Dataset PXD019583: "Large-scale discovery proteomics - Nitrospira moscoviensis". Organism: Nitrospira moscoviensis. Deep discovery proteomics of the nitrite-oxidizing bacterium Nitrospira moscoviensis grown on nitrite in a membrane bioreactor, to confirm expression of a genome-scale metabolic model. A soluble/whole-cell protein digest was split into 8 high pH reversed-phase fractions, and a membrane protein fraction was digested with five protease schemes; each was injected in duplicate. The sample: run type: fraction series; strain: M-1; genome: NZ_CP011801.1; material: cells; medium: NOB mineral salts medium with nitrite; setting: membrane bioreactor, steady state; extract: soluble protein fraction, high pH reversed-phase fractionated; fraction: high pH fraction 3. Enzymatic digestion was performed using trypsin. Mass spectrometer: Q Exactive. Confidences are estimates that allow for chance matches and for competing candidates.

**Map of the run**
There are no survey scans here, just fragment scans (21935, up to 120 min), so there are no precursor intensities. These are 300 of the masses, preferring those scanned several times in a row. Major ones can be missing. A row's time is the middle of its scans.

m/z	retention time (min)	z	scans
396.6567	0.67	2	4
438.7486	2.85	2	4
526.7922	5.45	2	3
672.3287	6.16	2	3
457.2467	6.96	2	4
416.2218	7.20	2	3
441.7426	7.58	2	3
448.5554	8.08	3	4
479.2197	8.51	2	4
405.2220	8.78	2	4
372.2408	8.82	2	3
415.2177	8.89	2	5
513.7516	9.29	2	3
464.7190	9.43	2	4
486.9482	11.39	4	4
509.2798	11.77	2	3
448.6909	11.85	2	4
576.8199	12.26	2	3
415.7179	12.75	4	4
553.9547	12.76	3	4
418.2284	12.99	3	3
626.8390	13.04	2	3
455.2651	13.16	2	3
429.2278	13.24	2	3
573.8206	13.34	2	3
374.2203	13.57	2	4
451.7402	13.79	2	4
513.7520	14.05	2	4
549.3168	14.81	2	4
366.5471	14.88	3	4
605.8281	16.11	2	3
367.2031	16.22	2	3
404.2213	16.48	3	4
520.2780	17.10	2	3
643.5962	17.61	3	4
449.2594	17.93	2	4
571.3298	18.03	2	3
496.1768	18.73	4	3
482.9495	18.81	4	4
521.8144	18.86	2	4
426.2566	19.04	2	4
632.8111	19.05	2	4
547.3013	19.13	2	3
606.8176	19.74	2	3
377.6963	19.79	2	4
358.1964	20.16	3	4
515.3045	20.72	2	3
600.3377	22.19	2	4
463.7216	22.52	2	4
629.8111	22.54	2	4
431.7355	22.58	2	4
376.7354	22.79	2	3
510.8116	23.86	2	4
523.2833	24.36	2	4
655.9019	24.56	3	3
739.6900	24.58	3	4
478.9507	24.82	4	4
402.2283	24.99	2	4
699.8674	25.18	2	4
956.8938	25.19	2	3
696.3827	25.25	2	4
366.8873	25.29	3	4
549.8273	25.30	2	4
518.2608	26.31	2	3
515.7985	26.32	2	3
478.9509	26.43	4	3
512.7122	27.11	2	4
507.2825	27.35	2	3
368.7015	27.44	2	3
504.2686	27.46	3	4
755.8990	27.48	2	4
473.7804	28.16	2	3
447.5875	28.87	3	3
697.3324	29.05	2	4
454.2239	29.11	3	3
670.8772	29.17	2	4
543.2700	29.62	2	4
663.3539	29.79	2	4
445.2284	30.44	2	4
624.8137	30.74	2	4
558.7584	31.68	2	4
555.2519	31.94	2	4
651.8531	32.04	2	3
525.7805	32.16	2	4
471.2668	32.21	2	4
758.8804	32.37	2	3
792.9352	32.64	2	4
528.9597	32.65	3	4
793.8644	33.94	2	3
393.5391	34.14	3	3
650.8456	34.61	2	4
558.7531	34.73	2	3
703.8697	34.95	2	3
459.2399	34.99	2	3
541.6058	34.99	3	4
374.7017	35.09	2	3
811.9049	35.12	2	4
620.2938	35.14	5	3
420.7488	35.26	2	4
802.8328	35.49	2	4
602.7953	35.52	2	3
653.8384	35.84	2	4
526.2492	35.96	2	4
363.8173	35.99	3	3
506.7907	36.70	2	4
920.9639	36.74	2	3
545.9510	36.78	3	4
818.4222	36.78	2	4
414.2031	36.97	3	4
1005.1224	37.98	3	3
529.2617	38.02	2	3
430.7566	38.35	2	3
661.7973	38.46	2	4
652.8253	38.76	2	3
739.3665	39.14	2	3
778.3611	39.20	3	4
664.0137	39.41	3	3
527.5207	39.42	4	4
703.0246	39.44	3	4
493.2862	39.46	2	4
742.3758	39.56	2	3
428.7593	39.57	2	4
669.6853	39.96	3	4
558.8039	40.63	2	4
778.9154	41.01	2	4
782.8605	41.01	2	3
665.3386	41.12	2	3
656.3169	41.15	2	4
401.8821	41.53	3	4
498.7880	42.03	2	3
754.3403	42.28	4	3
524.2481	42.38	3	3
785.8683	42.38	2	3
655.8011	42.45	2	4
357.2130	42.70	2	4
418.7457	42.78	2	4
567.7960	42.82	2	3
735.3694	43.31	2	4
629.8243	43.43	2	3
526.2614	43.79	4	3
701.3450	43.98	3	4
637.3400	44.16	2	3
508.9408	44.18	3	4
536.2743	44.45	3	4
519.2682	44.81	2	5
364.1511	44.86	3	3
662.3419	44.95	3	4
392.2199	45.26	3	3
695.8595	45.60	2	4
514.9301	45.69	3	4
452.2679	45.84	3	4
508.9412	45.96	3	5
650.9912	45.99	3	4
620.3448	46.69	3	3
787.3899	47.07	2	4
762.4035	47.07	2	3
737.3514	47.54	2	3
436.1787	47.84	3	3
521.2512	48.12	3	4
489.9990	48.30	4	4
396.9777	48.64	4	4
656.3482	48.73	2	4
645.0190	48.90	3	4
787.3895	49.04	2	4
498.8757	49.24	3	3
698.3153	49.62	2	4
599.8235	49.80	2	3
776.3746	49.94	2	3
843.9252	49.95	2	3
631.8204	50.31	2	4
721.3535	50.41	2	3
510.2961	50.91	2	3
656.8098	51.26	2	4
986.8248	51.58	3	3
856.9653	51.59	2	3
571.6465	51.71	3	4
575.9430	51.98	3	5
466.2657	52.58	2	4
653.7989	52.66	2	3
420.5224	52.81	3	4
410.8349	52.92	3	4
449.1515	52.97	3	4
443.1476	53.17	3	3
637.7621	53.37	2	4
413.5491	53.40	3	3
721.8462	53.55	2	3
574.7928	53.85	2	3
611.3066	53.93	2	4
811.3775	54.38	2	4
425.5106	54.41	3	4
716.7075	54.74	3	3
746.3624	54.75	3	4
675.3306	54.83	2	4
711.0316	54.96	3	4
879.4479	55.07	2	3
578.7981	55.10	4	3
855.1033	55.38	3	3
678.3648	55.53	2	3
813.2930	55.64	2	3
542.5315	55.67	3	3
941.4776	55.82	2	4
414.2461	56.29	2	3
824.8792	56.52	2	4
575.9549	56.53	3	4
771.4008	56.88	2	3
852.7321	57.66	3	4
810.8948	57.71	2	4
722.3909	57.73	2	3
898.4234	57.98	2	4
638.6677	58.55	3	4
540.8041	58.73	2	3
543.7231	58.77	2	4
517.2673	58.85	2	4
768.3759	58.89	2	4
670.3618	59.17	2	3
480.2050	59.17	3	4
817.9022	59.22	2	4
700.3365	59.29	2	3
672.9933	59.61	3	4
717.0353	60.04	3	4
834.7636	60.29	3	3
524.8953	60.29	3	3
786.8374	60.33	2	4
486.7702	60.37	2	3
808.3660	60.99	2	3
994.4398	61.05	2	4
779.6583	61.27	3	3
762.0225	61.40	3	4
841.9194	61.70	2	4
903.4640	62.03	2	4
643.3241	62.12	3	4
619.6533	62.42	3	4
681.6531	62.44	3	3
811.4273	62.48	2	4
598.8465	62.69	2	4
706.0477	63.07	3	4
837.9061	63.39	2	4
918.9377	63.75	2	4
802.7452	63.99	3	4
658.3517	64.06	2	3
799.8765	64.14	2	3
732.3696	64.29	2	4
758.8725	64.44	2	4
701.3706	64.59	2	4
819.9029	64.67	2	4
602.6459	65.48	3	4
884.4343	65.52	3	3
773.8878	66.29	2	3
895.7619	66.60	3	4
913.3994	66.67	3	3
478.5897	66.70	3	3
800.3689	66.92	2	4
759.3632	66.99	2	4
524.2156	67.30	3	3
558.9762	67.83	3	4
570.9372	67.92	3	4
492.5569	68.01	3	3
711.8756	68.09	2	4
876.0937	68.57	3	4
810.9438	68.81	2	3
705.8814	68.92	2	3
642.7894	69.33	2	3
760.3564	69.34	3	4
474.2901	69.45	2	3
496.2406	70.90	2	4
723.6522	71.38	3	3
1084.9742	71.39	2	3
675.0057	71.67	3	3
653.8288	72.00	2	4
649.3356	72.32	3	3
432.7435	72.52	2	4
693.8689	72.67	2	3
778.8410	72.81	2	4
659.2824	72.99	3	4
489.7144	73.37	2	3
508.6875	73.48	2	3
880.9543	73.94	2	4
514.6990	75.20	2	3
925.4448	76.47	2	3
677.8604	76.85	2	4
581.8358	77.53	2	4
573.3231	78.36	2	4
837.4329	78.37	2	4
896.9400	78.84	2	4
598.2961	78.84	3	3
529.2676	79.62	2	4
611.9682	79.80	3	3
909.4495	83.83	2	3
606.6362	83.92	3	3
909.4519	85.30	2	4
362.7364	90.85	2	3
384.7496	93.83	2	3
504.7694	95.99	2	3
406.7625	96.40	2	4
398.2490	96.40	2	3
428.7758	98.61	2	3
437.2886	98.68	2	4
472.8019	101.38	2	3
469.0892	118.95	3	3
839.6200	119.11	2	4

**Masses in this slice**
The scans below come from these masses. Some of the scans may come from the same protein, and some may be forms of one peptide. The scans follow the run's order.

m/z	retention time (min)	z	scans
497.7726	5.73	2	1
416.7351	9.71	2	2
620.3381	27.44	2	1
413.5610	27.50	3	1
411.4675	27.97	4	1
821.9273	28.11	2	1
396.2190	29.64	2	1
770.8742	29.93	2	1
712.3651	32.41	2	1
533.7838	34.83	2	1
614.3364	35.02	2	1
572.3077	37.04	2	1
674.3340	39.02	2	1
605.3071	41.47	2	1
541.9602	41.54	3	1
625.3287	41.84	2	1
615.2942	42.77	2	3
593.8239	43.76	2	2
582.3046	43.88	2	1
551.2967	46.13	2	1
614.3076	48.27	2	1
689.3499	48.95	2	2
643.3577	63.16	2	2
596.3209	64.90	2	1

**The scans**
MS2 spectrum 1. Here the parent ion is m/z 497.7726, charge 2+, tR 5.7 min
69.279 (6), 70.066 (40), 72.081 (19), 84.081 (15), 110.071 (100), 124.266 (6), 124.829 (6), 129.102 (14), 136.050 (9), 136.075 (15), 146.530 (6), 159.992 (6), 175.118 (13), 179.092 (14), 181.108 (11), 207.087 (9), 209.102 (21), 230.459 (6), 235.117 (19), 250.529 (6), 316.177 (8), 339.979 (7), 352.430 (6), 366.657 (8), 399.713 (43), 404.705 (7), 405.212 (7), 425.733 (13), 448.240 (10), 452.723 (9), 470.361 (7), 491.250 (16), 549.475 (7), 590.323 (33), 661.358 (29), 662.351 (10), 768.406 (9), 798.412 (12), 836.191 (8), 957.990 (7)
Fragment ions:
y(1) +R	175.12
y(5)	491.25
y(6) +V	590.32
y(7) +A	661.36
y(8) +H	798.41
y(8)^2	399.71
y(9)^2 +P	448.24
b(3)-18	316.18
internal HA-28	181.11
internal HA	209.10
internal PH	235.12
immonium P	70.07
immonium V	72.08
immonium H	110.07
Peptide call: VPHAVATSGR
Probability correct: 0.99
Source protein: Putative Phosphoglycolate phosphatase (NITMOv2_2001, A0A0K2GBU9)

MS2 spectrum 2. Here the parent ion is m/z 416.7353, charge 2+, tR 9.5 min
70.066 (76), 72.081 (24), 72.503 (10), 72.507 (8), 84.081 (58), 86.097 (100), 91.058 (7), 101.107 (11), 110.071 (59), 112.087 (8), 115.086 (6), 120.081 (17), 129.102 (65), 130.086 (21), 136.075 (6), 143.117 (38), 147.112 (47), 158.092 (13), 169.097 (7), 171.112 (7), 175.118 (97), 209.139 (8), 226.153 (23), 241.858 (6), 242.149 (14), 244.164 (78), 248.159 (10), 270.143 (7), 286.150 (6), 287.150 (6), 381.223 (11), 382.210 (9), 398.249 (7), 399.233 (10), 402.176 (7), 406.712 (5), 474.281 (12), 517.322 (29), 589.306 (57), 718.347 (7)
Fragment ions:
y(1) +K	147.11
y(2) +P	244.16
b(2) +AV	171.11
b(4) +FR	474.28
b(5) +D	589.31
y(1)-18	129.10
y(1)-17	130.09
y(2)-18	226.15
b(5)-18^2	286.15
a(2)	143.12
immonium P	70.07
immonium V	72.08
immonium K-17	84.08
immonium K	101.11
immonium R-17	112.09
immonium F	120.08
Peptide call: AVFRDPK
Probability correct: 0.90
Source protein: Sulfatase-modifying factor enzyme-like domain-containing protein (NITMOv2_3647, A0A0K2GGS3)

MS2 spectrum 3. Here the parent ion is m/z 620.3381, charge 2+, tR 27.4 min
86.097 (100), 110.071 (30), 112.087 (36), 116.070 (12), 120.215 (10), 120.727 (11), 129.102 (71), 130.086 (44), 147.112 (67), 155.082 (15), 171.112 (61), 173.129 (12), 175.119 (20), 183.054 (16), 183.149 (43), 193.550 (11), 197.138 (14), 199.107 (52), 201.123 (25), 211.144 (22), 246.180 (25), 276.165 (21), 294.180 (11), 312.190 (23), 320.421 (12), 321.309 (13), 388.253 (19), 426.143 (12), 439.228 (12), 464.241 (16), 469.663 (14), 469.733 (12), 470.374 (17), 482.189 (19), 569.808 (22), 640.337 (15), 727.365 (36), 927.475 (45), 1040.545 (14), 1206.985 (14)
Fragment ions:
y(1) +K	147.11
y(2) +V	246.18
y(4) +AA	388.25
y(6) +HD	640.34
y(7) +S	727.37
y(9) +SL	927.48
y(9)^2	464.24
b(2) +TP	199.11
b(3) +L	312.19
y(1)-18	129.10
y(1)-17	130.09
b(3)-18	294.18
a(2)	171.11
internal LS-28	173.13
internal PL-28	183.15
internal LS	201.12
internal PL	211.14
immonium L/I	86.10
immonium H	110.07
Peptide call: TPLSLSHDAAVK selected as M+1
Probability correct: 0.99
Source protein: Formate--tetrahydrofolate ligase (fhs, A0A0K2GHY3)

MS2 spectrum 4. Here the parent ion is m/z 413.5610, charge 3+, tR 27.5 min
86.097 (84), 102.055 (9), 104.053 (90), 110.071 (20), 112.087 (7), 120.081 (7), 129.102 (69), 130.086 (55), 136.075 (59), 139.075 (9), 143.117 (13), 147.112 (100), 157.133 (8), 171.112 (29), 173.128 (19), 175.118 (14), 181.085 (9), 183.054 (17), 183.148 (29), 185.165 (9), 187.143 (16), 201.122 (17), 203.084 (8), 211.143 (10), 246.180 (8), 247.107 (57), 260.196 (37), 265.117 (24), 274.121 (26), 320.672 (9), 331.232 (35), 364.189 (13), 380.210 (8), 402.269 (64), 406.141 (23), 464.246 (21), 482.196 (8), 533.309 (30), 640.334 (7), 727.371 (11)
Fragment ions:
y(1) +K	147.11
y(2) +V	246.18
y(6)	640.33
y(6)^2	320.67
y(7) +S	727.37
y(7)^2	364.19
y(9)^2 +SL	464.25
y(1)-18	129.10
y(1)-17	130.09
a(2)	171.11
immonium L/I	86.10
immonium H	110.07
Peptide call: TPLSLSHDAAVK
Probability correct: 0.90
Source protein: Formate--tetrahydrofolate ligase (fhs, A0A0K2GHY3)

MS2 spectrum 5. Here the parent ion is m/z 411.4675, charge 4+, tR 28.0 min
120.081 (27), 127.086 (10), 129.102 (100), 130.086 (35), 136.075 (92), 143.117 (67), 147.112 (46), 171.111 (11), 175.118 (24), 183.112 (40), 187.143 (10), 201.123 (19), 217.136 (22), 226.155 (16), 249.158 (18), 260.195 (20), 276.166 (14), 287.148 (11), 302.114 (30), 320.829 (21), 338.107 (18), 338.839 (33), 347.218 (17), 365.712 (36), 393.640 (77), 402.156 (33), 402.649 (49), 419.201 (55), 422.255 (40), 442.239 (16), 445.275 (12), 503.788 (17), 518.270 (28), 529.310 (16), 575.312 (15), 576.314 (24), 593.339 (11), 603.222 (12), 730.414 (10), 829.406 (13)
Fragment ions:
y(1) +K	147.11
y(2) +L	260.20
y(4) +GQ	445.28
y(8)	829.41
b(2) +AV	171.11
b(12)^3	419.20
y(1)-18	129.10
y(1)-17	130.09
a(2)	143.12
internal VFRD	518.27
immonium F	120.08
Peptide call: AVFRDPKGPDDGQLK
Probability correct: 0.90
Source protein: Sulfatase-modifying factor enzyme-like domain-containing protein (NITMOv2_3647, A0A0K2GGS3)

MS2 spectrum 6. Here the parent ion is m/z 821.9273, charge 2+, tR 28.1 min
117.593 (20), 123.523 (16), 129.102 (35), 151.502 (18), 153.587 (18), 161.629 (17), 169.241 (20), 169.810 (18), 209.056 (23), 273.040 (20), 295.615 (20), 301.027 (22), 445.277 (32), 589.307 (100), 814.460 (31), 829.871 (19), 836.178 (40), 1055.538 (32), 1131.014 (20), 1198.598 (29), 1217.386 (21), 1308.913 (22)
Fragment ions:
y(4)	445.28
b(5)	589.31
b(7) +PK	814.46
b(11)	1198.60
y(1)-18	129.10
Peptide call: AVFRDPKGPDDGQLK
Probability correct: 0.60
Other candidates: something else, 0.40
Source protein: Sulfatase-modifying factor enzyme-like domain-containing protein (NITMOv2_3647, A0A0K2GGS3), if the peptide is right

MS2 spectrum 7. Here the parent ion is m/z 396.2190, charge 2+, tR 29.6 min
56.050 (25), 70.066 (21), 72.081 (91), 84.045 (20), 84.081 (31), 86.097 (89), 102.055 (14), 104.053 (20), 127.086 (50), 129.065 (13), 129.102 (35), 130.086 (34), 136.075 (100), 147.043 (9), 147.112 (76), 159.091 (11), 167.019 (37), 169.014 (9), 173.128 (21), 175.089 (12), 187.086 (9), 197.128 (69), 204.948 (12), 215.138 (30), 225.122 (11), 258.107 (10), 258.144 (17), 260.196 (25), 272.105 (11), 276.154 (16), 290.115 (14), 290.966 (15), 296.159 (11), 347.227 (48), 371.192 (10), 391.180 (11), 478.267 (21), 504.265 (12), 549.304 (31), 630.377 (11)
Fragment ions:
y(1) +K	147.11
y(2) +I	260.20
y(3) +S	347.23
y(4) +M	478.27
y(5) +A	549.30
y(1)-18	129.10
y(1)-17	130.09
b(2)-18	225.12
b(3)-18	296.16
a(1)	102.06
a(2)	215.14
internal AMS-18	272.11
internal AMS	290.12
immonium E-18	84.05
immonium K-17	84.08
immonium L/I	86.10
immonium M	104.05
Peptide call: ELAMSIK
Probability correct: 0.99
Source protein: Sulfatase-modifying factor enzyme-like domain-containing protein (NITMOv2_3647, A0A0K2GGS3)

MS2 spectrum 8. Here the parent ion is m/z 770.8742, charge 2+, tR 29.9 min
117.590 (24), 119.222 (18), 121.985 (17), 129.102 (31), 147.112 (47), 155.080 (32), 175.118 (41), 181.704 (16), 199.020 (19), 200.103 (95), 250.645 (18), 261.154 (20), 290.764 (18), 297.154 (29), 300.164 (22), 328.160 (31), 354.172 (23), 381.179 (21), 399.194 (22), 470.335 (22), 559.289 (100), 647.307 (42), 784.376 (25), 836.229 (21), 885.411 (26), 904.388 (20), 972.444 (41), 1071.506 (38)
Fragment ions:
y(1) +K	147.11
y(3) +GG	261.15
y(6) +WAE	647.31
y(7) +H	784.38
y(8) +T	885.41
y(9) +S	972.44
y(10) +V	1071.51
b(3) +AGA	200.10
b(5) +AG	328.16
b(6) +A	399.19
y(1)-18	129.10
b(6)-18	381.18
a(5)	300.16
Peptide call: AGAAGAAVSTHWAEGGK
Probability correct: 0.99
Source protein: Formate--tetrahydrofolate ligase (fhs, A0A0K2GHY3)

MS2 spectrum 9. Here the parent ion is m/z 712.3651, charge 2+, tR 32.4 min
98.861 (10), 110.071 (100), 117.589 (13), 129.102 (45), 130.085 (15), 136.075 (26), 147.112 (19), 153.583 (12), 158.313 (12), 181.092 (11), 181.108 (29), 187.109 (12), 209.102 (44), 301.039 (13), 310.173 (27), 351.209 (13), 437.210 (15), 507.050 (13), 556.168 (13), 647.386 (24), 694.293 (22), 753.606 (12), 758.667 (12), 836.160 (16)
Fragment ions:
y(1) +K	147.11
y(2) +Y	310.17
b(2) +HA	209.10
b(8)^2	437.21
y(1)-18	129.10
y(1)-17	130.09
a(2)	181.11
immonium H	110.07
immonium Y	136.08
Peptide call: HAGILHEDLQYK
Probability correct: 0.55
Other candidates: something else, 0.45
Source protein: Uncharacterized protein (NITMOv2_4420, A0A0K2GIM0), if the peptide is right

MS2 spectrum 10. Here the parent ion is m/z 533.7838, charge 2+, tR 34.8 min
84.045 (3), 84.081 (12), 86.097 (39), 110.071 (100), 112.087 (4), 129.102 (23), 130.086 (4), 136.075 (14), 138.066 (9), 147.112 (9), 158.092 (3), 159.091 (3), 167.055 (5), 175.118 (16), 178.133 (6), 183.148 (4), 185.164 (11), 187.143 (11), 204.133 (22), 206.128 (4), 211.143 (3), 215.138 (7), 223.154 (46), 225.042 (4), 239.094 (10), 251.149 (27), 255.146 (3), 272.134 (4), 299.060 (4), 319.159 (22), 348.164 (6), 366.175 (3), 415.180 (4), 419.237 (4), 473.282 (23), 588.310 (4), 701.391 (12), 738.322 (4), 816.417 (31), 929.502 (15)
Fragment ions:
y(1) +R	175.12
y(4) +AIN	473.28
y(5) +D	588.31
y(6) +L	701.39
y(7) +D	816.42
y(8) +L	929.50
b(2) +HL	251.15
b(3) +D	366.18
y(1)-17	158.09
y(2)-17	272.13
b(3)-18	348.16
a(2)	223.15
internal DLDA	415.18
immonium L/I	86.10
immonium H	110.07
immonium R-17	112.09
Peptide call: HLDLDAINR
Probability correct: 0.99
Source protein: Putative ABC-type transport system, ATPase and permease component (NITMOv2_4294, A0A0K2GIB1)

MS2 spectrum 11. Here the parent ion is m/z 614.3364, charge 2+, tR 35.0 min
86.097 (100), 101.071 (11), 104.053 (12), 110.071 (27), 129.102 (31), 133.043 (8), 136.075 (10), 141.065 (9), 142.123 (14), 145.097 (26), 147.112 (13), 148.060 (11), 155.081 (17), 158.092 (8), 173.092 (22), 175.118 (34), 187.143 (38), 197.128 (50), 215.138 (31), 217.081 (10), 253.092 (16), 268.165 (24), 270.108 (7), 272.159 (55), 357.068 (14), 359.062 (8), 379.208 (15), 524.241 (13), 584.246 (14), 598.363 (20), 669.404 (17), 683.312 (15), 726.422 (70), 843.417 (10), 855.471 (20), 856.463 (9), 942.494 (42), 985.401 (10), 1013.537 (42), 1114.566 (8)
Fragment ions:
y(1) +R	175.12
y(8)	843.42
b(2) +TA	173.09
b(3) +V	272.16
y(1)-17	158.09
b(2)-18	155.08
a(2)	145.10
immonium L/I	86.10
Peptide call: TAVIPNGIDTAR
Probability correct: 0.90
Source protein: Putative Lipopolysaccharide core biosynthesis glycosyltransferase (NITMOv2_4396, A0A0K2GIK3)

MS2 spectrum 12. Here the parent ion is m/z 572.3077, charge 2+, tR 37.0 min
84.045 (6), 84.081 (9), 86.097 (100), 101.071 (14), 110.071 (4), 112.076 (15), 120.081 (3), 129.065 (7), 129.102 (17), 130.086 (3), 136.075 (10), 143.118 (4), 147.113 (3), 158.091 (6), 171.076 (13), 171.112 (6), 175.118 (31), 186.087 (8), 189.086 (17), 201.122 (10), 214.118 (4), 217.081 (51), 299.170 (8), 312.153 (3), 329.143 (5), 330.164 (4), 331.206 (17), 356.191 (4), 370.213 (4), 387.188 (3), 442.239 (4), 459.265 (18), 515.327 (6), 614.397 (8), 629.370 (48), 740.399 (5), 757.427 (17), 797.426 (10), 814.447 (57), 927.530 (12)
Fragment ions:
y(1) +R	175.12
y(3) +GV	331.21
y(4) +Q	459.27
y(6) +GI	629.37
y(7) +Q	757.43
y(8) +G	814.45
y(9) +L	927.53
b(2) +TD	217.08
b(3) +L	330.16
b(4) +G	387.19
y(1)-17	158.09
y(4)-17	442.24
y(7)-17	740.40
y(8)-17	797.43
b(3)-18	312.15
a(2)	189.09
internal LG-28	143.12
internal LG	171.11
internal GQ	186.09
internal LGQ	299.17
internal LGQG	356.19
immonium Q-17	84.05
immonium L/I	86.10
immonium Q	101.07
Peptide call: TDLGQGIQGVR
Probability correct: 0.99
Source protein: Uncharacterized protein (NITMOv2_4420, A0A0K2GIM0)

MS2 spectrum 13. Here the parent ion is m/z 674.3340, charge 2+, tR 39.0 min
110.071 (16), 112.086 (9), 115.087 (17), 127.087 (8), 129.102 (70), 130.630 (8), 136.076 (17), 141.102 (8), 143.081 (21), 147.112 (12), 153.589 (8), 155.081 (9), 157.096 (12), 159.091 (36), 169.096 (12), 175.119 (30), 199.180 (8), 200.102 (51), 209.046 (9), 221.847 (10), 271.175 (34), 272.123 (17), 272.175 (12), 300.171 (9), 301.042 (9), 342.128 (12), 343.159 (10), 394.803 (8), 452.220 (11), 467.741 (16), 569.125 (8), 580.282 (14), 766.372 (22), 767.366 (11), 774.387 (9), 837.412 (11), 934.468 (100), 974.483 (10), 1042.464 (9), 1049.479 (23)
Fragment ions:
y(1) +R	175.12
y(4) +GYG	452.22
y(5) +Q	580.28
y(7) +SV	766.37
y(8) +A	837.41
y(9) +P	934.47
y(9)^2	467.74
b(2) +AA	143.08
b(3) +G	200.10
a(2)	115.09
internal GV-28	129.10
internal PA-28	141.10
internal GV	157.10
internal PA	169.10
internal GVD	272.12
internal AGVD	343.16
immonium R-17	112.09
immonium Y	136.08
Peptide call: AAGVDPASVQGYGR
Probability correct: 0.99
Source protein: Putative Transcriptional regulator ModE (NITMOv2_1525, A0A0K2GAI8)

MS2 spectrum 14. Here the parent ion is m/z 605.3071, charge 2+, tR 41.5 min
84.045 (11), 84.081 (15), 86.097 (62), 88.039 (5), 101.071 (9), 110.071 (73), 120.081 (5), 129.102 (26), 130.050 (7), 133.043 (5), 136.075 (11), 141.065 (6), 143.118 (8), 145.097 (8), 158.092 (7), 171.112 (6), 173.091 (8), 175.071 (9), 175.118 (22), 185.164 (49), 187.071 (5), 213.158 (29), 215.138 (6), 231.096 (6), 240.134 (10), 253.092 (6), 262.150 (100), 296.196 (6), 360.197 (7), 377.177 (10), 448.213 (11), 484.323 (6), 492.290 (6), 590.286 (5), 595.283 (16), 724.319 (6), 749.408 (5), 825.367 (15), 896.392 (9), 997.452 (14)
Fragment ions:
y(1) +R	175.12
y(2) +S	262.15
y(3) +N(deam)	377.18
y(4) +A	448.21
y(5) +F	595.28
y(6) +E	724.32
y(7) +T	825.37
y(9) +TA	997.45
b(2) +VL	213.16
y(1)-17	158.09
b(3)-18	296.20
a(2)	185.16
internal TA-28	145.10
internal TA	173.09
internal AN(deam)	187.07
internal LT	215.14
internal TE	231.10
immonium E-18	84.05
immonium L/I	86.10
immonium F	120.08
Peptide call: VLTATEFAN(deam)SR
Probability correct: 0.99
Source protein: Precorrin-4 C(11)-methyltransferase (cobM, A0A0K2GAQ3)

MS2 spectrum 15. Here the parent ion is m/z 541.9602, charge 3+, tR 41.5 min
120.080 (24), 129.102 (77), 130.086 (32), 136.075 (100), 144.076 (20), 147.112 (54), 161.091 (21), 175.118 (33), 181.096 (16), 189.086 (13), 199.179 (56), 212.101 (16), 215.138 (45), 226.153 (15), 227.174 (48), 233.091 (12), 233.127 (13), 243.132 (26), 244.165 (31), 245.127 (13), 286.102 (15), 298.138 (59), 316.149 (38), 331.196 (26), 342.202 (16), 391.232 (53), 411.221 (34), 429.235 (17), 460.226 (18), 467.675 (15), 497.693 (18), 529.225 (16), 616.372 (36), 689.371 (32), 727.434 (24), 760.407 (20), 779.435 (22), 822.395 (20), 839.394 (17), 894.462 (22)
Fragment ions:
y(1) +K	147.11
y(1)-18	129.10
y(1)-17	130.09
Peptide call: KANAEISHEAAELLK
Probability correct: 0.60
Other candidates: something else, 0.40
Source protein: Lipoprotein (NITMOv2_2897, A0A0K2GEC4), if the peptide is right

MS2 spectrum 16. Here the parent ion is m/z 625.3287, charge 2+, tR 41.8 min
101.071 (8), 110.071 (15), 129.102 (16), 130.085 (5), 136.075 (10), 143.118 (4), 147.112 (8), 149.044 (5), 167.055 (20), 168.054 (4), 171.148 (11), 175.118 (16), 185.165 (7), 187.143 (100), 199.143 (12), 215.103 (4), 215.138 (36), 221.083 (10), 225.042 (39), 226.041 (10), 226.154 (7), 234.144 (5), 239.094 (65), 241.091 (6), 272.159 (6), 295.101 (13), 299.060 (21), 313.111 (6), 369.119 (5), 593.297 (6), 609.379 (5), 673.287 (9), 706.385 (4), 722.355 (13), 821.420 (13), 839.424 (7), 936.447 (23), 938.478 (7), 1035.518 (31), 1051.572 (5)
Fragment ions:
y(1) +R	175.12
y(6)	722.36
y(7) +V	821.42
y(8) +D	936.45
y(9) +V	1035.52
b(2) +TI	215.14
a(2)	187.14
internal VD	215.10
immonium Q	101.07
immonium Y	136.08
Peptide call: TIVDVNQAYAR
Probability correct: 0.99
Source protein: Putative Fumarylacetoacetase (NITMOv2_0062, A0A0K2G6M8)

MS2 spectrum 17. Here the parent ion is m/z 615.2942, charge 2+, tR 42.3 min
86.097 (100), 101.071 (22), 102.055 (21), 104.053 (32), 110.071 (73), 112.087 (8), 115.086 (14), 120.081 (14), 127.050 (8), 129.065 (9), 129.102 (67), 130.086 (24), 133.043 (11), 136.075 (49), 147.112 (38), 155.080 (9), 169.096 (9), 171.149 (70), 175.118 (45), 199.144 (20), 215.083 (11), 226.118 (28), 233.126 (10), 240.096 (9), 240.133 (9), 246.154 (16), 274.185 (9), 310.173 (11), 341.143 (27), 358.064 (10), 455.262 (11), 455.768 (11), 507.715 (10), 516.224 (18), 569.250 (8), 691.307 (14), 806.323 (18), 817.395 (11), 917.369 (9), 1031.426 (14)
Fragment ions:
y(1) +K	147.11
y(2) +Y	310.17
y(5) +YSM	691.31
y(6) +D	806.32
y(8) +PQ	1031.43
y(8)^2	516.22
b(2) +VV	199.14
y(1)-18	129.10
y(1)-17	130.09
y(7)-17	917.37
y(8)-17^2	507.72
a(2)	171.15
internal PQD	341.14
immonium Q	101.07
immonium M	104.05
immonium Y	136.08
Peptide call: VVPQDYSMYK
Probability correct: 0.99
Source protein: Sulfatase-modifying factor enzyme-like domain-containing protein (NITMOv2_3647, A0A0K2GGS3)

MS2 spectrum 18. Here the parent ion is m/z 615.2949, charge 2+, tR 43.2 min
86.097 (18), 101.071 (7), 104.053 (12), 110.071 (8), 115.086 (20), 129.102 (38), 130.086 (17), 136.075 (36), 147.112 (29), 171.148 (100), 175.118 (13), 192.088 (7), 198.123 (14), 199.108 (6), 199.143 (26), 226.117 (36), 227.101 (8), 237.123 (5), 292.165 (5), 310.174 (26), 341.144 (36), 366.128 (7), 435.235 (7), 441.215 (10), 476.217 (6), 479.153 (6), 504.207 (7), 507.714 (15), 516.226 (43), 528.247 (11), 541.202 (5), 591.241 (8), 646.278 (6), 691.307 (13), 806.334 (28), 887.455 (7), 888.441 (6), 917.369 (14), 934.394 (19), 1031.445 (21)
The same precursor as scan 17. The peaks in common include that scan's b(2), y(1), y(2), y(5), y(6), y(8) and y(8)^2.
Fragment ions:
y(1) +K	147.11
y(2) +Y	310.17
y(3) +M	441.22
y(4) +S	528.25
y(5) +Y	691.31
y(6) +D	806.33
y(7) +Q	934.39
y(8) +P	1031.45
y(8)^2	516.23
b(2) +VV	199.14
y(1)-18	129.10
y(1)-17	130.09
y(2)-18	292.17
y(7)-17	917.37
y(8)-17^2	507.71
a(2)	171.15
internal PQ-28	198.12
internal PQ	226.12
internal PQD	341.14
internal DYS	366.13
internal PQDY	504.21
internal PQDYS	591.24
immonium Q	101.07
immonium M	104.05
immonium Y	136.08
Peptide call: VVPQDYSMYK
Probability correct: 0.99
Source protein: Sulfatase-modifying factor enzyme-like domain-containing protein (NITMOv2_3647, A0A0K2GGS3)

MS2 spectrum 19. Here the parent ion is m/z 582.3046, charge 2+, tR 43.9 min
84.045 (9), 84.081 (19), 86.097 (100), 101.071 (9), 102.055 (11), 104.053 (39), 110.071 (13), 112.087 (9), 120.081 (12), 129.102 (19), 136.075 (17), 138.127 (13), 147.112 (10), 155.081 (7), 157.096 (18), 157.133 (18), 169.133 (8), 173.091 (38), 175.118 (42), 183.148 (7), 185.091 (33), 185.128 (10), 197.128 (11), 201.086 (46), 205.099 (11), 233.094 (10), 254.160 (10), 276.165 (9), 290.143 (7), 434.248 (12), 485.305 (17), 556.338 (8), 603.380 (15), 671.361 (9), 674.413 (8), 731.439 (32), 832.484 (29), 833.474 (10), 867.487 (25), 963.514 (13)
Fragment ions:
y(1) +R	175.12
y(5)	603.38
y(6) +A	674.41
y(7) +G	731.44
y(8) +T	832.48
y(9) +M	963.51
b(2) +AE	201.09
y(4)-17	485.31
a(2)	173.09
internal MT-28	205.10
internal MT	233.09
immonium E-18	84.05
immonium L/I	86.10
immonium E	102.06
immonium M	104.05
immonium R-17	112.09
Peptide call: AEMTGATLTLR
Probability correct: 0.99
Source protein: Uncharacterized protein (NITMOv2_4420, A0A0K2GIM0)

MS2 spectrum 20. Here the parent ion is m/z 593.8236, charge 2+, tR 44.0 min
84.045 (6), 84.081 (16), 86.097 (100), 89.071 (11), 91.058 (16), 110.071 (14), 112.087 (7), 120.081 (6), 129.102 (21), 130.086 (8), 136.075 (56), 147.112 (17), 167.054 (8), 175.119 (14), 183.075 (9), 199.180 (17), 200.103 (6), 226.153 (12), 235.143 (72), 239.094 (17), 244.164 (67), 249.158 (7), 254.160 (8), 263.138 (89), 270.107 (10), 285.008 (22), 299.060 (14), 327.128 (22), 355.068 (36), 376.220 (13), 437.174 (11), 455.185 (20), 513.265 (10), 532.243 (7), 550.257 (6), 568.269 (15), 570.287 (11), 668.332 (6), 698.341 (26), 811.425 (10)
Fragment ions:
y(1) +K	147.11
y(2) +P	244.16
y(5) +PGD	513.27
y(6) +G	570.29
y(8) +GA	698.34
y(9) +I	811.43
b(2) +VY	263.14
b(3) +I	376.22
y(1)-18	129.10
y(1)-17	130.09
y(2)-18	226.15
a(2)	235.14
internal PGD	270.11
internal GPGD	327.13
immonium K-17	84.08
immonium L/I	86.10
immonium Y	136.08
Peptide call: VYIIGAGPGDPK
Probability correct: 0.99
Source protein: Precorrin-4 C(11)-methyltransferase (cobM, A0A0K2GAQ3)

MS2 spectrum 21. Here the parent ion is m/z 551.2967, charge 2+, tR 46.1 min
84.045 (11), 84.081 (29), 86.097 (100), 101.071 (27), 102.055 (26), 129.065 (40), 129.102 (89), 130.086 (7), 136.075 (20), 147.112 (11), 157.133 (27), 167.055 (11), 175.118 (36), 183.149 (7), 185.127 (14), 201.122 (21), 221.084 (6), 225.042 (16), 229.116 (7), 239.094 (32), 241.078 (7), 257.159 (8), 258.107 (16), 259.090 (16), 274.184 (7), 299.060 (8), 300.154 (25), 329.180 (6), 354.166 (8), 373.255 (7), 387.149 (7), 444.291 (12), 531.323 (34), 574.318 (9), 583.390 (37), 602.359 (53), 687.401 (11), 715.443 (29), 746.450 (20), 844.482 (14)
Fragment ions:
y(1) +R	175.12
y(2) +V	274.18
y(3) +V	373.26
y(4) +A	444.29
y(5) +S	531.32
y(6) +A	602.36
y(7) +L	715.44
y(8) +E	844.48
b(2) +GA	129.07
b(3) +E	258.11
b(4) +E	387.15
y(2)-17	257.16
a(2)	101.07
internal LA-28	157.13
internal LA	185.13
internal EE	259.09
internal ASAV	329.18
immonium E-18	84.05
immonium L/I	86.10
immonium E	102.06
Peptide call: GAEELASAVVR
Probability correct: 0.99
Source protein: Formate--tetrahydrofolate ligase (fhs, A0A0K2GHY3)

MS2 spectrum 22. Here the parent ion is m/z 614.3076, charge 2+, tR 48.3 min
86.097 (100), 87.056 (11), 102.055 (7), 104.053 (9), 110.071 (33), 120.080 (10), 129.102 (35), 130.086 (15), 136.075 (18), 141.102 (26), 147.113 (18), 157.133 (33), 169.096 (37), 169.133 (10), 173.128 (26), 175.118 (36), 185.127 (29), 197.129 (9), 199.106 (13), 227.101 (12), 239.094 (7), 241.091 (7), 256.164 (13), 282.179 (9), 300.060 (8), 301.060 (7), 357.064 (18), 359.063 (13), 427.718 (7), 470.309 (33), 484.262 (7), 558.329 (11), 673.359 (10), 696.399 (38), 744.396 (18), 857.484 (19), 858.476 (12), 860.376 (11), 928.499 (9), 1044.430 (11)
Fragment ions: nothing assigned
Peptide call: none found

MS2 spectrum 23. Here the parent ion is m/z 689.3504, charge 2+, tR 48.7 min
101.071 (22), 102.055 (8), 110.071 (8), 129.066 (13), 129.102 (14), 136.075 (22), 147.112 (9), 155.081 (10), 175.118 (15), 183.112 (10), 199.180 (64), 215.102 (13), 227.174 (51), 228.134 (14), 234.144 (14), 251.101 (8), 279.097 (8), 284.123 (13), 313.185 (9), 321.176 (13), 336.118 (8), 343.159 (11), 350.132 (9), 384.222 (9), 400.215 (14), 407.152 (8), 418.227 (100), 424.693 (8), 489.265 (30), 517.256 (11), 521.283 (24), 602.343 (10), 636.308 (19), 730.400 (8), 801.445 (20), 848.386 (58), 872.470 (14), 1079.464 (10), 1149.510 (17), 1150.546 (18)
Fragment ions:
y(1) +K	147.11
y(2) +S	234.14
y(3) +S	321.18
y(4) +P	418.23
y(5) +A	489.27
y(6) +L	602.34
y(7) +Q	730.40
y(8) +A	801.45
b(2) +GA	129.07
b(3) +V	228.13
b(4) +D	343.16
y(1)-18	129.10
y(4)-18	400.22
a(2)	101.07
internal VD	215.10
internal DY-28	251.10
internal DY	279.10
internal AQL	313.19
internal DYA	350.13
internal AAQL	384.22
immonium Y	136.08
Peptide call: GAVDYAAQLAPSSK
Probability correct: 0.99
Source protein: Putative Fumarylacetoacetase (NITMOv2_0062, A0A0K2G6M8)
Probably co-isolated: LLATEPDDFQAR, 2+, precursor 688.34. Ions: y(1) 175.12, b(2) 227.17, y(4) 521.28, y(5) 636.31, y(7) 848.39, y(10) 1149.51

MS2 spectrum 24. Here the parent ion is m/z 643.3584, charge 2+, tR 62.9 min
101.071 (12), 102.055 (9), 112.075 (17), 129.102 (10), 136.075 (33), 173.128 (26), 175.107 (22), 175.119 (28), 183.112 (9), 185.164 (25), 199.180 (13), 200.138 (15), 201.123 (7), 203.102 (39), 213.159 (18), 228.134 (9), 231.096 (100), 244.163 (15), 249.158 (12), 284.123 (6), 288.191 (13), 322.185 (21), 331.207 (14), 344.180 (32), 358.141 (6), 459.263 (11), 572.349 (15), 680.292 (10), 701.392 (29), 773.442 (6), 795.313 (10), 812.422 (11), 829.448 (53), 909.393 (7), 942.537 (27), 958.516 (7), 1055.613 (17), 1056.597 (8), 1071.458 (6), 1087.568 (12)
Fragment ions:
y(1) +R	175.12
y(3) +GV	331.21
y(4) +Q	459.26
y(5) +I	572.35
y(6) +E	701.39
y(7) +Q	829.45
y(8) +L	942.54
y(9) +L	1055.61
b(2) +TE	231.10
b(3) +L	344.18
y(7)-17	812.42
a(2)	203.10
immonium Q	101.07
immonium E	102.06
Peptide call: TELLQEIQGVR
Probability correct: 0.99
Source protein: Uncharacterized protein (NITMOv2_4420, A0A0K2GIM0)

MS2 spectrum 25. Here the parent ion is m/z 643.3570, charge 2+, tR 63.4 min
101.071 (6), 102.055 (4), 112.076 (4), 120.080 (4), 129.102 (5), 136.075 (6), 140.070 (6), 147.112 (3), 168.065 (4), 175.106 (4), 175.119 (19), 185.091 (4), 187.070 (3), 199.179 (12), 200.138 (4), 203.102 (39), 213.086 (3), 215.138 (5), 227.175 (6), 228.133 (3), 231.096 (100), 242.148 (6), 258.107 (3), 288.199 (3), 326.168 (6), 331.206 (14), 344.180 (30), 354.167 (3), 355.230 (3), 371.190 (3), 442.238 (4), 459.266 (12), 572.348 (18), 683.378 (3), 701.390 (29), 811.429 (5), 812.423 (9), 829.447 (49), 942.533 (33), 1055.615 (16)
Same precursor as scan 24 and at about the same time. Recurring here: scan 24's y(1), y(3), y(4), y(5), y(6), y(7), y(8) and y(9).
Fragment ions:
y(1) +R	175.12
y(3) +GV	331.21
y(4) +Q	459.27
y(5) +I	572.35
y(6) +E	701.39
y(7) +Q	829.45
y(8) +L	942.53
y(9) +L	1055.62
b(2) +TE	231.10
b(3) +L	344.18
y(4)-17	442.24
y(6)-18	683.38
y(7)-17	812.42
b(2)-18	213.09
b(3)-18	326.17
a(2)	203.10
internal LL-28	199.18
internal LL	227.18
internal LQ	242.15
internal QE	258.11
internal LLQ	355.23
internal LQE	371.19
immonium Q	101.07
immonium E	102.06
Peptide call: TELLQEIQGVR
Probability correct: 0.99
Source protein: Uncharacterized protein (NITMOv2_4420, A0A0K2GIM0)

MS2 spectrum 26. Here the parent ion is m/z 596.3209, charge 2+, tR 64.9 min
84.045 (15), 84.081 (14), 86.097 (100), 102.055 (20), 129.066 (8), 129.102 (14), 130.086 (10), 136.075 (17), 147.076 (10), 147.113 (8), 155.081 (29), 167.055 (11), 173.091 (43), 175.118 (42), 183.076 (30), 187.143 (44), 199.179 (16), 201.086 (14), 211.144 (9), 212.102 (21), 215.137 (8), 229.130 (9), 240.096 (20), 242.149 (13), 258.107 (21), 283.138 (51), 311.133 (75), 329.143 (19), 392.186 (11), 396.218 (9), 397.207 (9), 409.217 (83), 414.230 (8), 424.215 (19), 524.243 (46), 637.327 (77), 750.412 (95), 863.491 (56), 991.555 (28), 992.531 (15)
Fragment ions:
y(1) +R	175.12
y(3) +YA	409.22
y(4) +D	524.24
y(5) +L	637.33
y(6) +L	750.41
y(7) +L	863.49
y(9) +GA	991.56
b(2) +EA	201.09
b(3) +G	258.11
b(4) +A	329.14
y(2)-17	229.13
y(3)-17	392.19
b(2)-18	183.08
b(3)-18	240.10
b(4)-18	311.13
b(5)-18	424.22
a(1)	102.06
a(2)	173.09
internal AG	129.07
internal GAL	242.15
immonium E-18	84.05
immonium L/I	86.10
immonium Y	136.08
Peptide call: EAGALLLDYAR
Probability correct: 0.99
Source protein: Inositol-1-monophosphatase (NITMOv2_0041, A0A0K2G6C9)

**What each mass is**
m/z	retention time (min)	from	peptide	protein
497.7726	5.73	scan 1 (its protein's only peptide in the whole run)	VPHAVATSGR	Putative Phosphoglycolate phosphatase (A0A0K2GBU9) (rests on one peptide)
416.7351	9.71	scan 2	AVFRDPK	Sulfatase-modifying factor enzyme-like domain-containing protein (A0A0K2GGS3)
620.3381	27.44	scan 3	TPLSLSHDAAVK selected as M+1	fhs
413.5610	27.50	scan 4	TPLSLSHDAAVK	fhs
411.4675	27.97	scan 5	AVFRDPKGPDDGQLK	Sulfatase-modifying factor enzyme-like domain-containing protein (A0A0K2GGS3)
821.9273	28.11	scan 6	AVFRDPKGPDDGQLK (uncertain)	Sulfatase-modifying factor enzyme-like domain-containing protein (A0A0K2GGS3), if the peptide is right
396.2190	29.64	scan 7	ELAMSIK	Sulfatase-modifying factor enzyme-like domain-containing protein (A0A0K2GGS3)
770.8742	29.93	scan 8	AGAAGAAVSTHWAEGGK	fhs
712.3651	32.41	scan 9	HAGILHEDLQYK (uncertain)	Uncharacterized protein (A0A0K2GIM0), if the peptide is right
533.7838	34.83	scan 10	HLDLDAINR	Putative ABC-type transport system, ATPase and permease component (A0A0K2GIB1)
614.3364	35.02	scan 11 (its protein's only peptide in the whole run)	TAVIPNGIDTAR	Putative Lipopolysaccharide core biosynthesis glycosyltransferase (A0A0K2GIK3) (rests on one peptide)
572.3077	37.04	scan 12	TDLGQGIQGVR	Uncharacterized protein (A0A0K2GIM0)
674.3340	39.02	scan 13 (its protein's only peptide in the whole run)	AAGVDPASVQGYGR	Putative Transcriptional regulator ModE (A0A0K2GAI8) (rests on one peptide)
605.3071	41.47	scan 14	VLTATEFAN(deam)SR	cobM
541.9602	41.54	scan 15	KANAEISHEAAELLK (uncertain)	Lipoprotein (A0A0K2GEC4), if the peptide is right
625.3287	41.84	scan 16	TIVDVNQAYAR	Putative Fumarylacetoacetase (A0A0K2G6M8)
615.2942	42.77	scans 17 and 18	VVPQDYSMYK	Sulfatase-modifying factor enzyme-like domain-containing protein (A0A0K2GGS3)
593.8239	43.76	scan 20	VYIIGAGPGDPK	cobM
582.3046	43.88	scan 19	AEMTGATLTLR	Uncharacterized protein (A0A0K2GIM0)
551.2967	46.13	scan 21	GAEELASAVVR	fhs
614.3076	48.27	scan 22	not assigned	-
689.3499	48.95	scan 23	GAVDYAAQLAPSSK	Putative Fumarylacetoacetase (A0A0K2G6M8)
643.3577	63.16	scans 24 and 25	TELLQEIQGVR	Uncharacterized protein (A0A0K2GIM0)
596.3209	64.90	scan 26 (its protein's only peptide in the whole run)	EAGALLLDYAR	Inositol-1-monophosphatase (A0A0K2G6C9) (rests on one peptide)

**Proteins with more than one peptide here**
- Scans 2, 5, 7, 17 and 18: 4 peptides of Sulfatase-modifying factor enzyme-like domain-containing protein (NITMOv2_3647, A0A0K2GGS3). These scans cover residues 37-43, 53-62 and 243-257 of its 304 residues. Scan 6 may belong here too.
- Scans 3, 4, 8 and 21: 3 peptides of Formate--tetrahydrofolate ligase (fhs, A0A0K2GHY3). These scans cover residues 402-429 and 492-503 of its 560 residues.
- Scans 12, 19, 24 and 25: 3 peptides of Uncharacterized protein (NITMOv2_4420, A0A0K2GIM0). These scans cover residues 22-32 and 139-160 of its 250 residues. Scan 9 may belong here too.
- Scans 14 and 20: 2 peptides of Precorrin-4 C(11)-methyltransferase (cobM, A0A0K2GAQ3). These scans cover residues 3-14 and 227-237 of its 263 residues.
- Scans 16 and 23: 2 peptides of Putative Fumarylacetoacetase (NITMOv2_0062, A0A0K2G6M8). These scans cover residues 25-35 and 73-86 of its 332 residues.